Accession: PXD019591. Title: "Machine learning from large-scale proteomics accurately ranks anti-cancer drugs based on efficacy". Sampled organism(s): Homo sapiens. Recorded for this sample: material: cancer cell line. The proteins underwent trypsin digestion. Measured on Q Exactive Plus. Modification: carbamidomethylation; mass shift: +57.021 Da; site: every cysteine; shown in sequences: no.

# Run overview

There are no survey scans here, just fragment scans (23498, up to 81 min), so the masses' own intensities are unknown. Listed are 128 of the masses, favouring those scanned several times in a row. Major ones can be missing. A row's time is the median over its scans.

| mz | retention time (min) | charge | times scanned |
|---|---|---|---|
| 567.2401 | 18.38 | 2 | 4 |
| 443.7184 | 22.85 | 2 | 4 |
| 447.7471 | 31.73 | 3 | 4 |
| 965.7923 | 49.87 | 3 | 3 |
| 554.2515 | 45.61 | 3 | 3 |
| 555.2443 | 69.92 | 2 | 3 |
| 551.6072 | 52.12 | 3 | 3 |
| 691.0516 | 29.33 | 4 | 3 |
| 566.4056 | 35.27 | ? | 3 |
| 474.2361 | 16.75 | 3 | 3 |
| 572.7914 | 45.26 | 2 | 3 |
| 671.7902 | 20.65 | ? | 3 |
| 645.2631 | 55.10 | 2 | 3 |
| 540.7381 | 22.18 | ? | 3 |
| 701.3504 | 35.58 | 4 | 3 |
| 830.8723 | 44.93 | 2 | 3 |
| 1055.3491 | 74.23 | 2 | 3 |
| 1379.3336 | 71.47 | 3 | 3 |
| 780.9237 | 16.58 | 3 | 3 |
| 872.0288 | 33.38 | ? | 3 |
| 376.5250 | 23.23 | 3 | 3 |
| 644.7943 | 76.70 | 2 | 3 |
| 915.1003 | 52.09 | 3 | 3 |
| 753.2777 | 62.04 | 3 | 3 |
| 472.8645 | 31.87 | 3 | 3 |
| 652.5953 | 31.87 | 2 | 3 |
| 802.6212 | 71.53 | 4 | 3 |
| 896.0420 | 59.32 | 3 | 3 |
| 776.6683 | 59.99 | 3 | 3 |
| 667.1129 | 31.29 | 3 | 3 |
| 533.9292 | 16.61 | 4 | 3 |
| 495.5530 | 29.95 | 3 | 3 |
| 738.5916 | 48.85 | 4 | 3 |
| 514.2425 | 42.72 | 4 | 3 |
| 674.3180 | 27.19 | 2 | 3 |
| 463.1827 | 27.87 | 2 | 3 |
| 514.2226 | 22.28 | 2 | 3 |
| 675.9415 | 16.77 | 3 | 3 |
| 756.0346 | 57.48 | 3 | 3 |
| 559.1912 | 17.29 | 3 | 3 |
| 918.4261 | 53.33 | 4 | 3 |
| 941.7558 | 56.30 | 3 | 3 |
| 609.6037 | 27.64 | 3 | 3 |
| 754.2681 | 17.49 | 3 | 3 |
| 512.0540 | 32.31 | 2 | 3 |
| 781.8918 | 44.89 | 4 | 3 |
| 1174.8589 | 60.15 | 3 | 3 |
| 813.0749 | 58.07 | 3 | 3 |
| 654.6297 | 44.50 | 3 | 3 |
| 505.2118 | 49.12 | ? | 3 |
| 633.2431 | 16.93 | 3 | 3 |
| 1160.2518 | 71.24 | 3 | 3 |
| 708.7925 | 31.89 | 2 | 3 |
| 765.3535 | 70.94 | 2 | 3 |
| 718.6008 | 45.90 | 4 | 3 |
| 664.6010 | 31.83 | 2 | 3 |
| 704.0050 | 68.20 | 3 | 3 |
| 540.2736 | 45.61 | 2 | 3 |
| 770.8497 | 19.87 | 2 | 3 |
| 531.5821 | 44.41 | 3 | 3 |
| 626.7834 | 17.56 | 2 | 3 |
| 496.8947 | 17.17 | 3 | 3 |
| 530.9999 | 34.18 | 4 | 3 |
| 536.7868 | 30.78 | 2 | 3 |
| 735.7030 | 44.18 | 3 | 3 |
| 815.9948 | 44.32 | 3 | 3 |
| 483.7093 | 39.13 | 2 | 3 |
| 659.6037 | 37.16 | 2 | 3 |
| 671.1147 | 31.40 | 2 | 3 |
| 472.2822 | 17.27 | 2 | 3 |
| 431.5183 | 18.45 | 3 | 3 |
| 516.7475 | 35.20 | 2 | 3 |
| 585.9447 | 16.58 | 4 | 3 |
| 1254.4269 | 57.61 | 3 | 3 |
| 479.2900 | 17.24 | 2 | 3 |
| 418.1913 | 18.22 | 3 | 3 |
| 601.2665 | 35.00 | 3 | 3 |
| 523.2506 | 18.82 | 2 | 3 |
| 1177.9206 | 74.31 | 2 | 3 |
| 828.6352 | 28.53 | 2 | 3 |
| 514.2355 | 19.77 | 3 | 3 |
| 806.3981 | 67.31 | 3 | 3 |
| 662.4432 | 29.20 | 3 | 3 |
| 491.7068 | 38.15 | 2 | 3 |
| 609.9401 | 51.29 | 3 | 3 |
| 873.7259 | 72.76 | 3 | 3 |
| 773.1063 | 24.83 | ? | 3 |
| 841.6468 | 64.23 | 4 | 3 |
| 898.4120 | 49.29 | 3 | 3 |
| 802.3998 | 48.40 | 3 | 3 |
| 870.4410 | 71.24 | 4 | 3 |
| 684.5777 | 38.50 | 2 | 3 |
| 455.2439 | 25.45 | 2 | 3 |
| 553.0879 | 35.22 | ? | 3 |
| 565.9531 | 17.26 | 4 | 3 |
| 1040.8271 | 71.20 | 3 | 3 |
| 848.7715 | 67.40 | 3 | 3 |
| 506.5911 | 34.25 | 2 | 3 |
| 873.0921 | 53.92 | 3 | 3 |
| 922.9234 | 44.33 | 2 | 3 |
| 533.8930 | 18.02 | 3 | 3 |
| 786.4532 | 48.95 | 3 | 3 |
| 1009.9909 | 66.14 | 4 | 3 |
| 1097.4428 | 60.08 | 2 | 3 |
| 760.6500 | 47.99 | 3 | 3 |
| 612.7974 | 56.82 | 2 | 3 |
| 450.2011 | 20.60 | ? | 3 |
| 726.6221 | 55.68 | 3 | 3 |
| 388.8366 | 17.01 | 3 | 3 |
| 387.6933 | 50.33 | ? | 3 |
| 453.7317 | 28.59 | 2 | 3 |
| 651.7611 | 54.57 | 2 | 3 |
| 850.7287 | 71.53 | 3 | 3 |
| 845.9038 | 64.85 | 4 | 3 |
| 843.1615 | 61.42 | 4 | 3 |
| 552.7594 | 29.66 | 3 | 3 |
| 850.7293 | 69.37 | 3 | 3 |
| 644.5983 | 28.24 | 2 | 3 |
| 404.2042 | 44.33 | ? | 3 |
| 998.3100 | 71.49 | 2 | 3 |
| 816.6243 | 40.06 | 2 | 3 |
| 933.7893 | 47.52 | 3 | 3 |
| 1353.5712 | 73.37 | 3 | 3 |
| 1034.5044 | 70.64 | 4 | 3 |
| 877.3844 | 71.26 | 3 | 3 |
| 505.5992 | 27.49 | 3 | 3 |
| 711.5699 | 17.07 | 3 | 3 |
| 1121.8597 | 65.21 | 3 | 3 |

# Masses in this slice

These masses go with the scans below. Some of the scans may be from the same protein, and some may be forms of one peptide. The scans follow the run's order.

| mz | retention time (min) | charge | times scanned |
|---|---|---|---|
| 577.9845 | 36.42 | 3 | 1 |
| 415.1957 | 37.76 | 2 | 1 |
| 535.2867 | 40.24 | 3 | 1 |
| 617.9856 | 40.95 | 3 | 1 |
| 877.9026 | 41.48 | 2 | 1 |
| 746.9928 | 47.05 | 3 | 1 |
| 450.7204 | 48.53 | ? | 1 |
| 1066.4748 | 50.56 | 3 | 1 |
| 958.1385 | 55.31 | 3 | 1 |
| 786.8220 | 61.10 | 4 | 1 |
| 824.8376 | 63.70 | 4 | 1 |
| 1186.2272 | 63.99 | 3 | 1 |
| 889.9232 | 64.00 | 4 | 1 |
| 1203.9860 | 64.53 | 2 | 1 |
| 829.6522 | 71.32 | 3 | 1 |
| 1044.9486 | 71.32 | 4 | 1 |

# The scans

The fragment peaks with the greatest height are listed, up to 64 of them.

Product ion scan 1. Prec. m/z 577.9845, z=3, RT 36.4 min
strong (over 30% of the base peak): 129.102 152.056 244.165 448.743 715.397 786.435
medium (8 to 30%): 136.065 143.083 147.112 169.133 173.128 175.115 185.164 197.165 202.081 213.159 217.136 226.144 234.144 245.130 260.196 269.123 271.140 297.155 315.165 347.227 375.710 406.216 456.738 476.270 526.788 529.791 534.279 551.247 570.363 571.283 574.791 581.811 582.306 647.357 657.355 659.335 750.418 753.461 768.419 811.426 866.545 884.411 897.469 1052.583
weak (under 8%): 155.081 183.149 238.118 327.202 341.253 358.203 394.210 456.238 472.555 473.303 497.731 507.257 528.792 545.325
Hits:
1) KIVLQGGGLES[+79.9663]PTKPK: 99%
Source protein: Homeobox protein BarH-like 1 (BARX1, Q9HBU1)
Interpreted peaks:
- y1-H2O, 129.102
- y1, 147.112
- y2, 244.165
- b3, 341.253
- y4, 473.303
- y11-H3PO4^2, 526.788
- parent-H3PO4^3, 545.325
- y5, 570.363
- y13-H3PO4^2, 647.357
- b8, 753.461
- y7-H3PO4, 768.419
- b9, 866.545
- y11-H3PO4, 1052.583

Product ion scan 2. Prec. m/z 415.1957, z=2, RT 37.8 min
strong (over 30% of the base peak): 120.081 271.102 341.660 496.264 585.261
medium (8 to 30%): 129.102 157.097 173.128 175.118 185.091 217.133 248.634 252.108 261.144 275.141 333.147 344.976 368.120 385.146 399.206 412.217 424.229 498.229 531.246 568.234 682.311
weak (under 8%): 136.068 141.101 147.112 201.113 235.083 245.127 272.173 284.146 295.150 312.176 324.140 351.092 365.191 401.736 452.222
Hits:
1) FPSINHD: 99%
Source protein: CTP synthase 1 (CTPS1, P17812)
Interpreted peaks:
- imm(F), 120.081
- internal PS-CO, 157.097
- internal PS, 185.091
- a2, 217.133
- b2, 245.127
- internal NH, 252.108
- y2, 271.102
- y6-NH3^2, 333.147
- y6^2, 341.660
- internal INH, 365.191
- y3-NH3, 368.120
- y3, 385.146
- internal PSIN, 412.217
- internal SINH, 452.222
- y4, 498.229
- y5-NH3, 568.234
- y5, 585.261
- y6, 682.311

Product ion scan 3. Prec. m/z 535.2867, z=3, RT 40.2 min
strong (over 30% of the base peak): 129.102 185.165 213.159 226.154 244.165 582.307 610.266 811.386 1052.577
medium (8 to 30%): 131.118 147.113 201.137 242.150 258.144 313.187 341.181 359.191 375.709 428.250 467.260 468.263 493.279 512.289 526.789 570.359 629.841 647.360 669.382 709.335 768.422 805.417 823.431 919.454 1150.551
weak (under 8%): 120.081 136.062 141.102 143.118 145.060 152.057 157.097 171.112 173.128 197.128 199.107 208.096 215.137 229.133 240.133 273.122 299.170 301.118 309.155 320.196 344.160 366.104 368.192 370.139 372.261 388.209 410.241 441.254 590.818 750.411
Against scan 1, the neutral mass is about 128.09 Da lighter. Shared peaks include scan 1's y1, y2 and y5. Moved by the same mass: scan 1's b3 to 213.159 (b2 here).
Hits:
1) IVLQGGGLES[+79.9663]PTKPK: 99%
Source protein: Homeobox protein BarH-like 1 (BARX1, Q9HBU1)
Interpreted peaks:
- y1-H2O, 129.102
- y1, 147.113
- a2, 185.165
- b2, 213.159
- y2-H2O, 226.154
- y2, 244.165
- internal LQG, 299.170
- y6-H3PO4^2, 320.196
- internal S[+79.9663]PT, 366.104
- y3, 372.261
- y8-H3PO4^2, 441.254
- y11-H3PO4^2, 526.789
- y5, 570.359
- y12-H3PO4^2, 590.818
- y13-H3PO4^2, 647.360
- y7-H3PO4, 768.422
- y11-H3PO4, 1052.577
- y11, 1150.551

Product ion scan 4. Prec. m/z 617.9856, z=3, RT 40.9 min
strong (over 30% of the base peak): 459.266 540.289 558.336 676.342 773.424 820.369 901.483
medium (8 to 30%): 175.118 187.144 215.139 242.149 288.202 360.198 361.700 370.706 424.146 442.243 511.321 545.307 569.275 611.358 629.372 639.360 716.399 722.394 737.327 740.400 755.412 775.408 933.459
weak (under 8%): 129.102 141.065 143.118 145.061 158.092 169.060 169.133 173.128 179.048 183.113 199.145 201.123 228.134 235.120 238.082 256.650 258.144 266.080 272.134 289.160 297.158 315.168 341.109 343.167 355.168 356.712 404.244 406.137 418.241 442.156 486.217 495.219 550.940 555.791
Hits:
1) SRQS[+79.9663]VVTLQGSAVVANR: 70%
2) S[+79.9663]RQSVVTLQGSAVVANR: 25%
Source protein: Protein phosphatase Slingshot homolog 3 (SSH3, Q8TE77)
Interpreted peaks (top candidate):
- internal GS, 145.061
- y1-NH3, 158.092
- internal VT-CO, 173.128
- y1, 175.118
- internal VT-H2O, 183.113
- internal TL-CO, 187.144
- internal VV, 199.145
- internal VT, 201.123
- internal TL, 215.139
- internal LQ, 242.149
- internal SAV, 258.144
- y2-NH3, 272.134
- y2, 289.160
- internal GSAV, 315.168
- b3-NH3, 355.168
- y3, 360.198
- b7-H3PO4^2, 370.706
- y4-NH3, 442.243
- y4, 459.266
- b5-H3PO4, 540.289
- y5, 558.336
- y6, 629.372
- b6-H3PO4, 639.360
- y7, 716.399
- b6, 737.327
- b7-H3PO4, 740.400
- y8-H2O, 755.412
- y8, 773.424
- b7-H2O, 820.369
- y9, 901.483
- b8-H2O, 933.459

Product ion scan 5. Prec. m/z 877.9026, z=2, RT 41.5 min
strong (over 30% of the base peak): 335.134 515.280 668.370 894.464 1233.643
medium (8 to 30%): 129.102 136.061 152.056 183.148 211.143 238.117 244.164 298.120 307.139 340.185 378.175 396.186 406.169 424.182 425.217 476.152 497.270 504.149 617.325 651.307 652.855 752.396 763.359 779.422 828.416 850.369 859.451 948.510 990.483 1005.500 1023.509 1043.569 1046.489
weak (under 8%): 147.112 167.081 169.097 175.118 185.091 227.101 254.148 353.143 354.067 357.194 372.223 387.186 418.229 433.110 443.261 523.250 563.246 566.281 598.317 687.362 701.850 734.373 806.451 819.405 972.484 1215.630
Hits:
1) EGS[+79.9663]PAPLEPEPGAAQPK: 99%
Source protein: Forkhead box protein K2 (FOXK2, Q01167)
Interpreted peaks:
- y1-H2O, 129.102
- y1, 147.112
- internal PA, 169.097
- internal PL-CO, 183.148
- internal PL, 211.143
- internal EP, 227.101
- y2, 244.164
- internal PLE, 340.185
- b4-H3PO4, 353.143
- b3, 354.067
- y3, 372.223
- b5-H3PO4, 424.182
- b4-H2O, 433.110
- y4, 443.261
- y5-NH3, 497.270
- b5-H2O, 504.149
- internal PEPGAA, 523.250
- internal PLEPE, 566.281
- y12^2, 617.325
- y7, 668.370
- b8-H3PO4, 763.359
- y9, 894.464
- y10-H2O, 1005.500
- y10, 1023.509
- y12-H2O, 1215.630
- y12, 1233.643

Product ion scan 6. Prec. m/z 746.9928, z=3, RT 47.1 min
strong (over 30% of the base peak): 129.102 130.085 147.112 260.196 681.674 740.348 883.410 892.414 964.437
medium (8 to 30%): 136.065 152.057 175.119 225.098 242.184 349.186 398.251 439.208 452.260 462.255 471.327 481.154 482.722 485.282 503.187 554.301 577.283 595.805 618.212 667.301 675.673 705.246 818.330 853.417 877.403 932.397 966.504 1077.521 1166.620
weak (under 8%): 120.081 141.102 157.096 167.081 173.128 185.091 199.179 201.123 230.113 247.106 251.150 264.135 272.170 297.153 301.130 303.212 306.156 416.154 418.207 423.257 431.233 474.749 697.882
Hits:
1) IQRSS[+79.9663]S[+79.9663]TELLSHYDSDIK: 40%
2) IQRSS[+79.9663]ST[+79.9663]ELLSHYDSDIK: 30%
3) IQRSSS[+79.9663]T[+79.9663]ELLSHYDSDIK: 20%
Source protein: Rho GTPase-activating protein 15 (ARHGAP15, Q53QZ3)
Interpreted peaks (top candidate):
- y1-H2O, 129.102
- y1-NH3, 130.085
- y1, 147.112
- internal LS-CO, 173.128
- internal LS, 201.123
- internal SH, 225.098
- y2-H2O, 242.184
- y2, 260.196
- internal HY, 301.130
- b3, 398.251
- internal HYD, 416.154
- y7^2, 439.208
- y4, 462.255
- internal YDSD, 481.154
- y8^2, 482.722
- b4, 485.282
- internal SHYD, 503.187
- b5-H3PO4, 554.301
- y5, 577.283
- y10^2, 595.805
- y6, 740.348
- y7, 877.403
- y8, 964.437
- y9, 1077.521

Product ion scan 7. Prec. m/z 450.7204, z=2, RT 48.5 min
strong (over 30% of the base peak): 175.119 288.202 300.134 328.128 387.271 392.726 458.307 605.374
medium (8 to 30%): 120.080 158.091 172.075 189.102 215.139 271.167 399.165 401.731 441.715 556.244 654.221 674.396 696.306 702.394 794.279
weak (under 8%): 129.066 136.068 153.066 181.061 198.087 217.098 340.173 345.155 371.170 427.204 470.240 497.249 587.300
Hits:
1) QS[+79.9663]FAVLR: 99%
Source protein: Protein phosphatase Slingshot homolog 3 (SSH3, Q8TE77)
Interpreted peaks:
- imm(F), 120.080
- y1-NH3, 158.091
- y1, 175.119
- b2-H3PO4, 198.087
- y2, 288.202
- b3-H3PO4, 345.155
- y3, 387.271
- parent-H3PO4^2, 401.731
- parent-H2O^2, 441.715
- y4, 458.307
- y5, 605.374
- y6-H3PO4, 674.396

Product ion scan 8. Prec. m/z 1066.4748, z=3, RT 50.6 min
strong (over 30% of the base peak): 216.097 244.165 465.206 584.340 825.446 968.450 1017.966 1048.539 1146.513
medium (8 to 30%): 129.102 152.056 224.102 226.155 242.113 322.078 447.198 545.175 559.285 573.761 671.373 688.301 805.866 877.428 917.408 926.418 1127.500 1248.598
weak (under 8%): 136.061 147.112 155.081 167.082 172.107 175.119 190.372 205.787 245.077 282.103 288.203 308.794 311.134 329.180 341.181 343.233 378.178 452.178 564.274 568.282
Hits:
1) TNLTSQSSTTNLPGSPGS[+79.9663]PGSPGS[+79.9663]PGSPGSVPK: 70%
2) TNLTSQSSTTNLPGS[+79.9663]PGSPGSPGS[+79.9663]PGSPGSVPK: 10%
3) TNLTSQSSTTNLPGSPGSPGS[+79.9663]PGS[+79.9663]PGSPGSVPK: 10%
Source protein: Serine/threonine-protein phosphatase 4 regulatory subunit 3A (PPP4R3A, Q6IN85)
Interpreted peaks (top candidate):
- y1-H2O, 129.102
- y1, 147.112
- internal PG, 155.081
- b2, 216.097
- internal PGS-H2O, 224.102
- y2-H2O, 226.155
- internal PGS, 242.113
- y2, 244.165
- internal PGS[+79.9663], 322.078
- b3, 329.180
- internal PGSV, 341.181
- y3, 343.233
- y12^2, 573.761
- y6, 584.340
- y7, 671.373
- y18-H3PO4^2, 805.866
- y9, 825.446
- y21-H3PO4^2, 926.418
- y12-H3PO4, 1048.539
- y12, 1146.513
- b12, 1248.598

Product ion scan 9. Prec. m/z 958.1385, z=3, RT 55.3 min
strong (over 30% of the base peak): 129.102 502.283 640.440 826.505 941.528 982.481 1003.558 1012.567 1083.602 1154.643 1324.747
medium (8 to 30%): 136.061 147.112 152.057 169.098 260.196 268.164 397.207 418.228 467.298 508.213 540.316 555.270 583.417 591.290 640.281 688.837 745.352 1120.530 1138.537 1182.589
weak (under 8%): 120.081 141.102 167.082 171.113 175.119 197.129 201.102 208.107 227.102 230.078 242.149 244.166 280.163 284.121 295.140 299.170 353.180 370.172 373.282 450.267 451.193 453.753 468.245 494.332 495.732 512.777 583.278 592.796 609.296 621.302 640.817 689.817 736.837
Hits:
1) KAPAVEADAESS[+79.9663]PSQGLAAADGEGPLLLK: 70%
2) KAPAVEADAES[+79.9663]SPSQGLAAADGEGPLLLK: 25%
Source protein: DDB1- and CUL4-associated factor 12-like protein 1 (DCAF12L1, Q5VU92)
Interpreted peaks (top candidate):
- y1-H2O, 129.102
- internal AP-CO, 141.102
- y1, 147.112
- internal AP, 169.098
- internal AV, 171.113
- internal GLA, 242.149
- y2, 260.196
- internal PAV, 268.164
- b3-NH3, 280.163
- internal EGP, 284.121
- internal QGL, 299.170
- internal PSQG, 370.172
- y3, 373.282
- internal PAVE, 397.207
- b5-NH3, 450.267
- b5, 467.298
- internal PAVEA, 468.245
- y5, 583.417
- y6, 640.440
- y8, 826.505
- y9, 941.528
- b10, 982.481
- y10, 1012.567
- y11, 1083.602
- b12-H3PO4, 1138.537
- y12, 1154.643
- y14, 1324.747

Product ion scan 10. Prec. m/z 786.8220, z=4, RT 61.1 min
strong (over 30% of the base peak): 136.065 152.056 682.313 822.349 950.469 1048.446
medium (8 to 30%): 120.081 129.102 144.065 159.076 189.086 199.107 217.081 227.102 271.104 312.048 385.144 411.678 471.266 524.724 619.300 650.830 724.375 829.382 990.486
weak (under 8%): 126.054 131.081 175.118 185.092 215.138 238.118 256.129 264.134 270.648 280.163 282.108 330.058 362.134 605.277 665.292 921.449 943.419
Hits:
1) DTYSDRSGS[+79.9663]SS[+79.9663]PDSEITELKFPSINHD: 15%
2) DTYSDRS[+79.9663]GSSS[+79.9663]PDSEITELKFPSINHD: 15%
3) DTYSDRSGSS[+79.9663]S[+79.9663]PDSEITELKFPSINHD: 15%
4) DTYS[+79.9663]DRSGSSS[+79.9663]PDSEITELKFPSINHD: 15%
Source protein: CTP synthase 1 (CTPS1, P17812), if the peptide is right
Interpreted peaks (top candidate):
- imm(F), 120.081
- a2, 189.086
- b2, 217.081
- y2, 271.104
- b3-H2O, 362.134
- y3, 385.144
- y11^2, 650.830
- y6-NH3, 665.292
- y6, 682.313
- y7, 829.382
- y16^2, 921.449
- y18^2, 1048.446

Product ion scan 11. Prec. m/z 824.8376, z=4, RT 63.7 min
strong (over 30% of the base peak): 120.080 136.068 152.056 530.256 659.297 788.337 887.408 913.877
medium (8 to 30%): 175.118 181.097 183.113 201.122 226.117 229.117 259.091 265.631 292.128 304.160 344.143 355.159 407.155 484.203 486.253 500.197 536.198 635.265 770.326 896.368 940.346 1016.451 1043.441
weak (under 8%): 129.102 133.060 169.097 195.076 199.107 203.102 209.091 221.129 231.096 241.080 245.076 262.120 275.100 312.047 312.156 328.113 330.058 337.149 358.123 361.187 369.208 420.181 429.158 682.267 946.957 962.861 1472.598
Hits:
1) YQDEVFGGFVTEPQEES[+79.9663]EEEVEEPEER: 99%
Source protein: Ras GTPase-activating protein-binding protein 1 (G3BP1, Q13283)
Interpreted peaks:
- imm(F), 120.080
- y1, 175.118
- internal VT-H2O, 183.113
- internal VT, 201.122
- internal TE-CO, 203.102
- internal PQ, 226.117
- internal EV, 229.117
- internal TE, 231.096
- internal EE-H2O, 241.080
- internal DE, 245.076
- internal EE, 259.091
- internal FGG, 262.120
- y4^2, 265.631
- b2-NH3, 275.100
- b2, 292.128
- y2, 304.160
- internal EPQ-H2O, 337.149
- internal DEV, 344.143
- internal EPQ, 355.159
- internal VFGG, 361.187
- b3, 407.155
- internal EPQE, 484.203
- y4, 530.256
- b4, 536.198
- b5, 635.265
- y5, 659.297
- y6-H2O, 770.326
- y6, 788.337
- y7, 887.408
- b8, 896.368
- y15-H3PO4^2, 913.877
- y15^2, 962.861
- y8, 1016.451
- b9, 1043.441
- y12-H3PO4, 1472.598

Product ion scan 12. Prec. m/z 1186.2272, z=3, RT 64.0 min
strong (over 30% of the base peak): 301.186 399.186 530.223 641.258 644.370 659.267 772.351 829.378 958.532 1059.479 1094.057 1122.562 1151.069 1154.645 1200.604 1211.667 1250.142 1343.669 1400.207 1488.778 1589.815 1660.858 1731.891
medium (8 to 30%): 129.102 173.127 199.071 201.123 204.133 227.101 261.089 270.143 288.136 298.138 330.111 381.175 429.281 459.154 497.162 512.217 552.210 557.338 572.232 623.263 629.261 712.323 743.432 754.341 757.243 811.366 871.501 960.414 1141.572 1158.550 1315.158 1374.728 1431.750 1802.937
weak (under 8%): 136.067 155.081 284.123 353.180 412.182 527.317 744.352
Hits:
1) SLS[+79.9663]EMEIGMVVGGPEASAAATGGYGPVSGAVSGAKPGK: 95%
Source protein: Serum response factor (SRF, P11831)
Interpreted peaks:
- y1-H2O, 129.102
- internal GP, 155.081
- a2, 173.127
- b2, 201.123
- y2, 204.133
- internal PE, 227.101
- internal EM, 261.089
- b3-H3PO4, 270.143
- internal GPE, 284.123
- internal GMV, 288.136
- internal PEA, 298.138
- y3, 301.186
- b4-H3PO4, 399.186
- y4, 429.281
- b4, 497.162
- b5-H3PO4, 530.223
- y6, 557.338
- y7, 644.370
- b6-H3PO4, 659.267
- y8, 743.432
- b6, 757.243
- b7-H3PO4, 772.351
- b8-H3PO4, 829.378
- y10, 871.501
- y11, 958.532
- b9-H3PO4, 960.414
- b10-H3PO4, 1059.479
- y25^2, 1094.057
- y26^2, 1122.562
- y27^2, 1151.069
- y13, 1154.645
- b11-H3PO4, 1158.550
- y28^2, 1200.604
- y14, 1211.667
- y29^2, 1250.142
- y15, 1374.728
- y16, 1431.750
- y17, 1488.778
- y18, 1589.815
- y19, 1660.858
- y20, 1731.891
- y21, 1802.937

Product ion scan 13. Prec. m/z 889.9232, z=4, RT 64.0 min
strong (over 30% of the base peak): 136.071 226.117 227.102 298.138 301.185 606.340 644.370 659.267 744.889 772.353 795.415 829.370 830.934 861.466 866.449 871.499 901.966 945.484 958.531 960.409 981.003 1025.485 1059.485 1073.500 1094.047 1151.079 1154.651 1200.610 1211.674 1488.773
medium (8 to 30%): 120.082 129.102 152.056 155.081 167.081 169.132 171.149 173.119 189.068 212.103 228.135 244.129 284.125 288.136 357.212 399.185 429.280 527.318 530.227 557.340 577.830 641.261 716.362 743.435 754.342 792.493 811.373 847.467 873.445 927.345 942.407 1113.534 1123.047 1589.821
Same neutral mass as scan 12, in a different charge state and at about the same time. The peaks in common include that scan's y11, y13, y14, y17, y18, y25^2, y27^2 and y28^2.
Hits:
1) SLS[+79.9663]EMEIGMVVGGPEASAAATGGYGPVSGAVSGAKPGK: 75%
2) S[+79.9663]LSEMEIGMVVGGPEASAAATGGYGPVSGAVSGAKPGK: 25%
Source protein: Serum response factor (SRF, P11831)
Interpreted peaks (top candidate):
- y1-H2O, 129.102
- internal GP, 155.081
- internal GM, 189.068
- internal GGP, 212.103
- internal AAT-H2O, 226.117
- internal PE, 227.102
- internal GAV, 228.135
- internal AAT, 244.129
- internal GPE, 284.125
- internal GMV, 288.136
- internal PEA, 298.138
- y3, 301.185
- b4-H3PO4, 399.185
- y4, 429.280
- b5-H3PO4, 530.227
- y6, 557.340
- y13^2, 577.830
- y14^2, 606.340
- y7, 644.370
- b6-H3PO4, 659.267
- y8, 743.435
- y17^2, 744.889
- b7-H3PO4, 772.353
- y18^2, 795.415
- b8-H3PO4, 829.370
- y19^2, 830.934
- y20^2, 866.449
- y10, 871.499
- y21^2, 901.966
- b8, 927.345
- y22^2, 945.484
- y11, 958.531
- b9-H3PO4, 960.409
- y23^2, 981.003
- b10-H3PO4, 1059.485
- y25^2, 1094.047
- y27^2, 1151.079
- y13, 1154.651
- y28^2, 1200.610
- y14, 1211.674
- y17, 1488.773
- y18, 1589.821

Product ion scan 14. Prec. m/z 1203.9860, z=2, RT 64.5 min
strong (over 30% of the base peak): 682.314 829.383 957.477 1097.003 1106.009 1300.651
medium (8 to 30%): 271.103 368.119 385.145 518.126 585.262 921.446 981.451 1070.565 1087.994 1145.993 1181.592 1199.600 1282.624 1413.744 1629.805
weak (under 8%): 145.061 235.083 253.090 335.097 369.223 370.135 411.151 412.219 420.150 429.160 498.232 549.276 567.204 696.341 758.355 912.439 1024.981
Hits:
1) SGSS[+79.9663]S[+79.9663]PDSEITELKFPSINHD: 45%
2) SGS[+79.9663]SS[+79.9663]PDSEITELKFPSINHD: 35%
3) SGS[+79.9663]S[+79.9663]SPDSEITELKFPSINHD: 15%
Source protein: CTP synthase 1 (CTPS1, P17812)
Interpreted peaks (top candidate):
- b2, 145.061
- y2-H2O, 253.090
- y2, 271.103
- y3-NH3, 368.119
- y3, 385.145
- internal PSIN, 412.219
- internal PDSE, 429.160
- y4, 498.232
- internal PSINH, 549.276
- y5, 585.262
- y6, 682.314
- y7, 829.383
- y16-H2O^2, 912.439
- y16^2, 921.446
- y8, 957.477
- y9, 1070.565
- y10-H2O, 1181.592
- y10, 1199.600
- y11, 1300.651
- y12, 1413.744
- y14, 1629.805

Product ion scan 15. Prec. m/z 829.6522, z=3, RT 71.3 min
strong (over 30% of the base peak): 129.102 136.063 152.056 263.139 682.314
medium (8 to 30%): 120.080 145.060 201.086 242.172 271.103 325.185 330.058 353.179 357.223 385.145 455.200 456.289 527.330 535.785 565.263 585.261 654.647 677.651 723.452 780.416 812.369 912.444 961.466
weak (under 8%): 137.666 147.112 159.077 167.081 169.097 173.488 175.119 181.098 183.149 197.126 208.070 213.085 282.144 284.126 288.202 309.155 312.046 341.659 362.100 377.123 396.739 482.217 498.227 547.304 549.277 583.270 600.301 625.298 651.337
Hits:
1) SGSS[+79.9663]S[+79.9663]PDS[+79.9663]EITELKFPSINHD: 20%
2) SGS[+79.9663]SS[+79.9663]PDS[+79.9663]EITELKFPSINHD: 20%
3) SGSS[+79.9663]S[+79.9663]PDSEIT[+79.9663]ELKFPSINHD: 10%
4) SGS[+79.9663]SS[+79.9663]PDSEIT[+79.9663]ELKFPSINHD: 10%
Source protein: CTP synthase 1 (CTPS1, P17812), if the peptide is right
Interpreted peaks (top candidate):
- imm(F), 120.080
- b2, 145.060
- y2, 271.103
- y5-H2O^2, 284.126
- y6^2, 341.659
- y3, 385.145
- y4, 498.227
- y9^2, 535.785
- internal PSINH, 549.277
- y5, 585.261
- y10^2, 600.301
- y6, 682.314
- y16-H3PO4^2, 912.444

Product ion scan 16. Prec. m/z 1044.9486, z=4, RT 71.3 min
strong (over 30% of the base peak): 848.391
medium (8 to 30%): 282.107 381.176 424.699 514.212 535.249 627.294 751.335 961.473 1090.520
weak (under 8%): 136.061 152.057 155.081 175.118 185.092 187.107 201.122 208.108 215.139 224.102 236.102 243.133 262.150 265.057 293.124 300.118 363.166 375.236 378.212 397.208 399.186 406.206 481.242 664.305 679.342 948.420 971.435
Hits:
1) DPSVDITQDLVDESEEERFDDMSS[+79.9663]PGLELPSCELSR: 60%
2) DPSVDITQDLVDES[+79.9663]EEERFDDMSSPGLELPSCELSR: 15%
3) DPSVDITQDLVDESEEERFDDMS[+79.9663]SPGLELPSCELSR: 15%
Source protein: Serine/threonine-protein phosphatase 4 regulatory subunit 3A (PPP4R3A, Q6IN85)
Interpreted peaks (top candidate):
- internal PG, 155.081
- y1, 175.118
- a2, 185.092
- internal SV, 187.107
- internal LS, 201.122
- internal IT, 215.139
- internal LE, 243.133
- y2, 262.150
- internal S[+79.9663]P, 265.057
- b3-H2O, 282.107
- b3, 300.118
- y3, 375.236
- b4-H2O, 381.176
- internal PGLE, 397.208
- b4, 399.186
- y7^2, 424.699
- y8^2, 481.242
- b5, 514.212
- b6, 627.294
- y5, 664.305
- y12^2, 679.342
- y6, 751.335
- y7, 848.391
- y8, 961.473
- b9, 971.435
- y9, 1090.520

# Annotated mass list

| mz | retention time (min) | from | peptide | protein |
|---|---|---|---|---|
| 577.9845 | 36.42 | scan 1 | KIVLQGGGLES[+79.9663]PTKPK | BARX1 |
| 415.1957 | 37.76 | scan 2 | FPSINHD | CTPS1 |
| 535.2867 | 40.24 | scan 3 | IVLQGGGLES[+79.9663]PTKPK | BARX1 |
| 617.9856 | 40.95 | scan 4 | SRQS[+79.9663]VVTLQGSAVVANR (site uncertain) | SSH3 |
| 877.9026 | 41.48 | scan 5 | EGS[+79.9663]PAPLEPEPGAAQPK | FOXK2 |
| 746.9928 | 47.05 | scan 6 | IQRSS[+79.9663]S[+79.9663]TELLSHYDSDIK (site uncertain) | ARHGAP15 |
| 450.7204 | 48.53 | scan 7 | QS[+79.9663]FAVLR | SSH3 |
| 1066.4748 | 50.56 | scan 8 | TNLTSQSSTTNLPGSPGS[+79.9663]PGSPGS[+79.9663]PGSPGSVPK (site uncertain) | PPP4R3A |
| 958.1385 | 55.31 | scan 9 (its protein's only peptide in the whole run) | KAPAVEADAESS[+79.9663]PSQGLAAADGEGPLLLK (site uncertain) | DCAF12L1 (rests on one peptide) |
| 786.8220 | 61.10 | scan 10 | DTYSDRSGS[+79.9663]SS[+79.9663]PDSEITELKFPSINHD (only a guess) | CTPS1, if the peptide is right |
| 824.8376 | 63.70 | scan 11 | YQDEVFGGFVTEPQEES[+79.9663]EEEVEEPEER | G3BP1 |
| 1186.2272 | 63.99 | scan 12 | SLS[+79.9663]EMEIGMVVGGPEASAAATGGYGPVSGAVSGAKPGK | SRF |
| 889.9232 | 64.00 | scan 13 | SLS[+79.9663]EMEIGMVVGGPEASAAATGGYGPVSGAVSGAKPGK (site uncertain) | SRF |
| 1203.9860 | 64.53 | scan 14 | SGSS[+79.9663]S[+79.9663]PDSEITELKFPSINHD (site uncertain) | CTPS1 |
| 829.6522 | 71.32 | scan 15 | SGSS[+79.9663]S[+79.9663]PDS[+79.9663]EITELKFPSINHD (only a guess) | CTPS1, if the peptide is right |
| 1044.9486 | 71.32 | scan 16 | DPSVDITQDLVDESEEERFDDMSS[+79.9663]PGLELPSCELSR (site uncertain) | PPP4R3A |

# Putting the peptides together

- Scans 1 and 3: 2 peptides of Homeobox protein BarH-like 1 (BARX1, Q9HBU1). These scans cover residues 199-214 of its 254 residues.
- Scans 2 and 14: 2 peptides of CTP synthase 1 (CTPS1, P17812). These scans cover residues 571-591 of its 591 residues. Scans 10 and 15 may belong here too.
- Scans 4 and 7: 2 peptides of Protein phosphatase Slingshot homolog 3 (SSH3, Q8TE77). These scans cover residues 36-42 and 599-615 of its 659 residues.
- Scans 8 and 16: 2 peptides of Serine/threonine-protein phosphatase 4 regulatory subunit 3A (PPP4R3A, Q6IN85). These scans cover residues 104-139 and 754-786 of its 833 residues.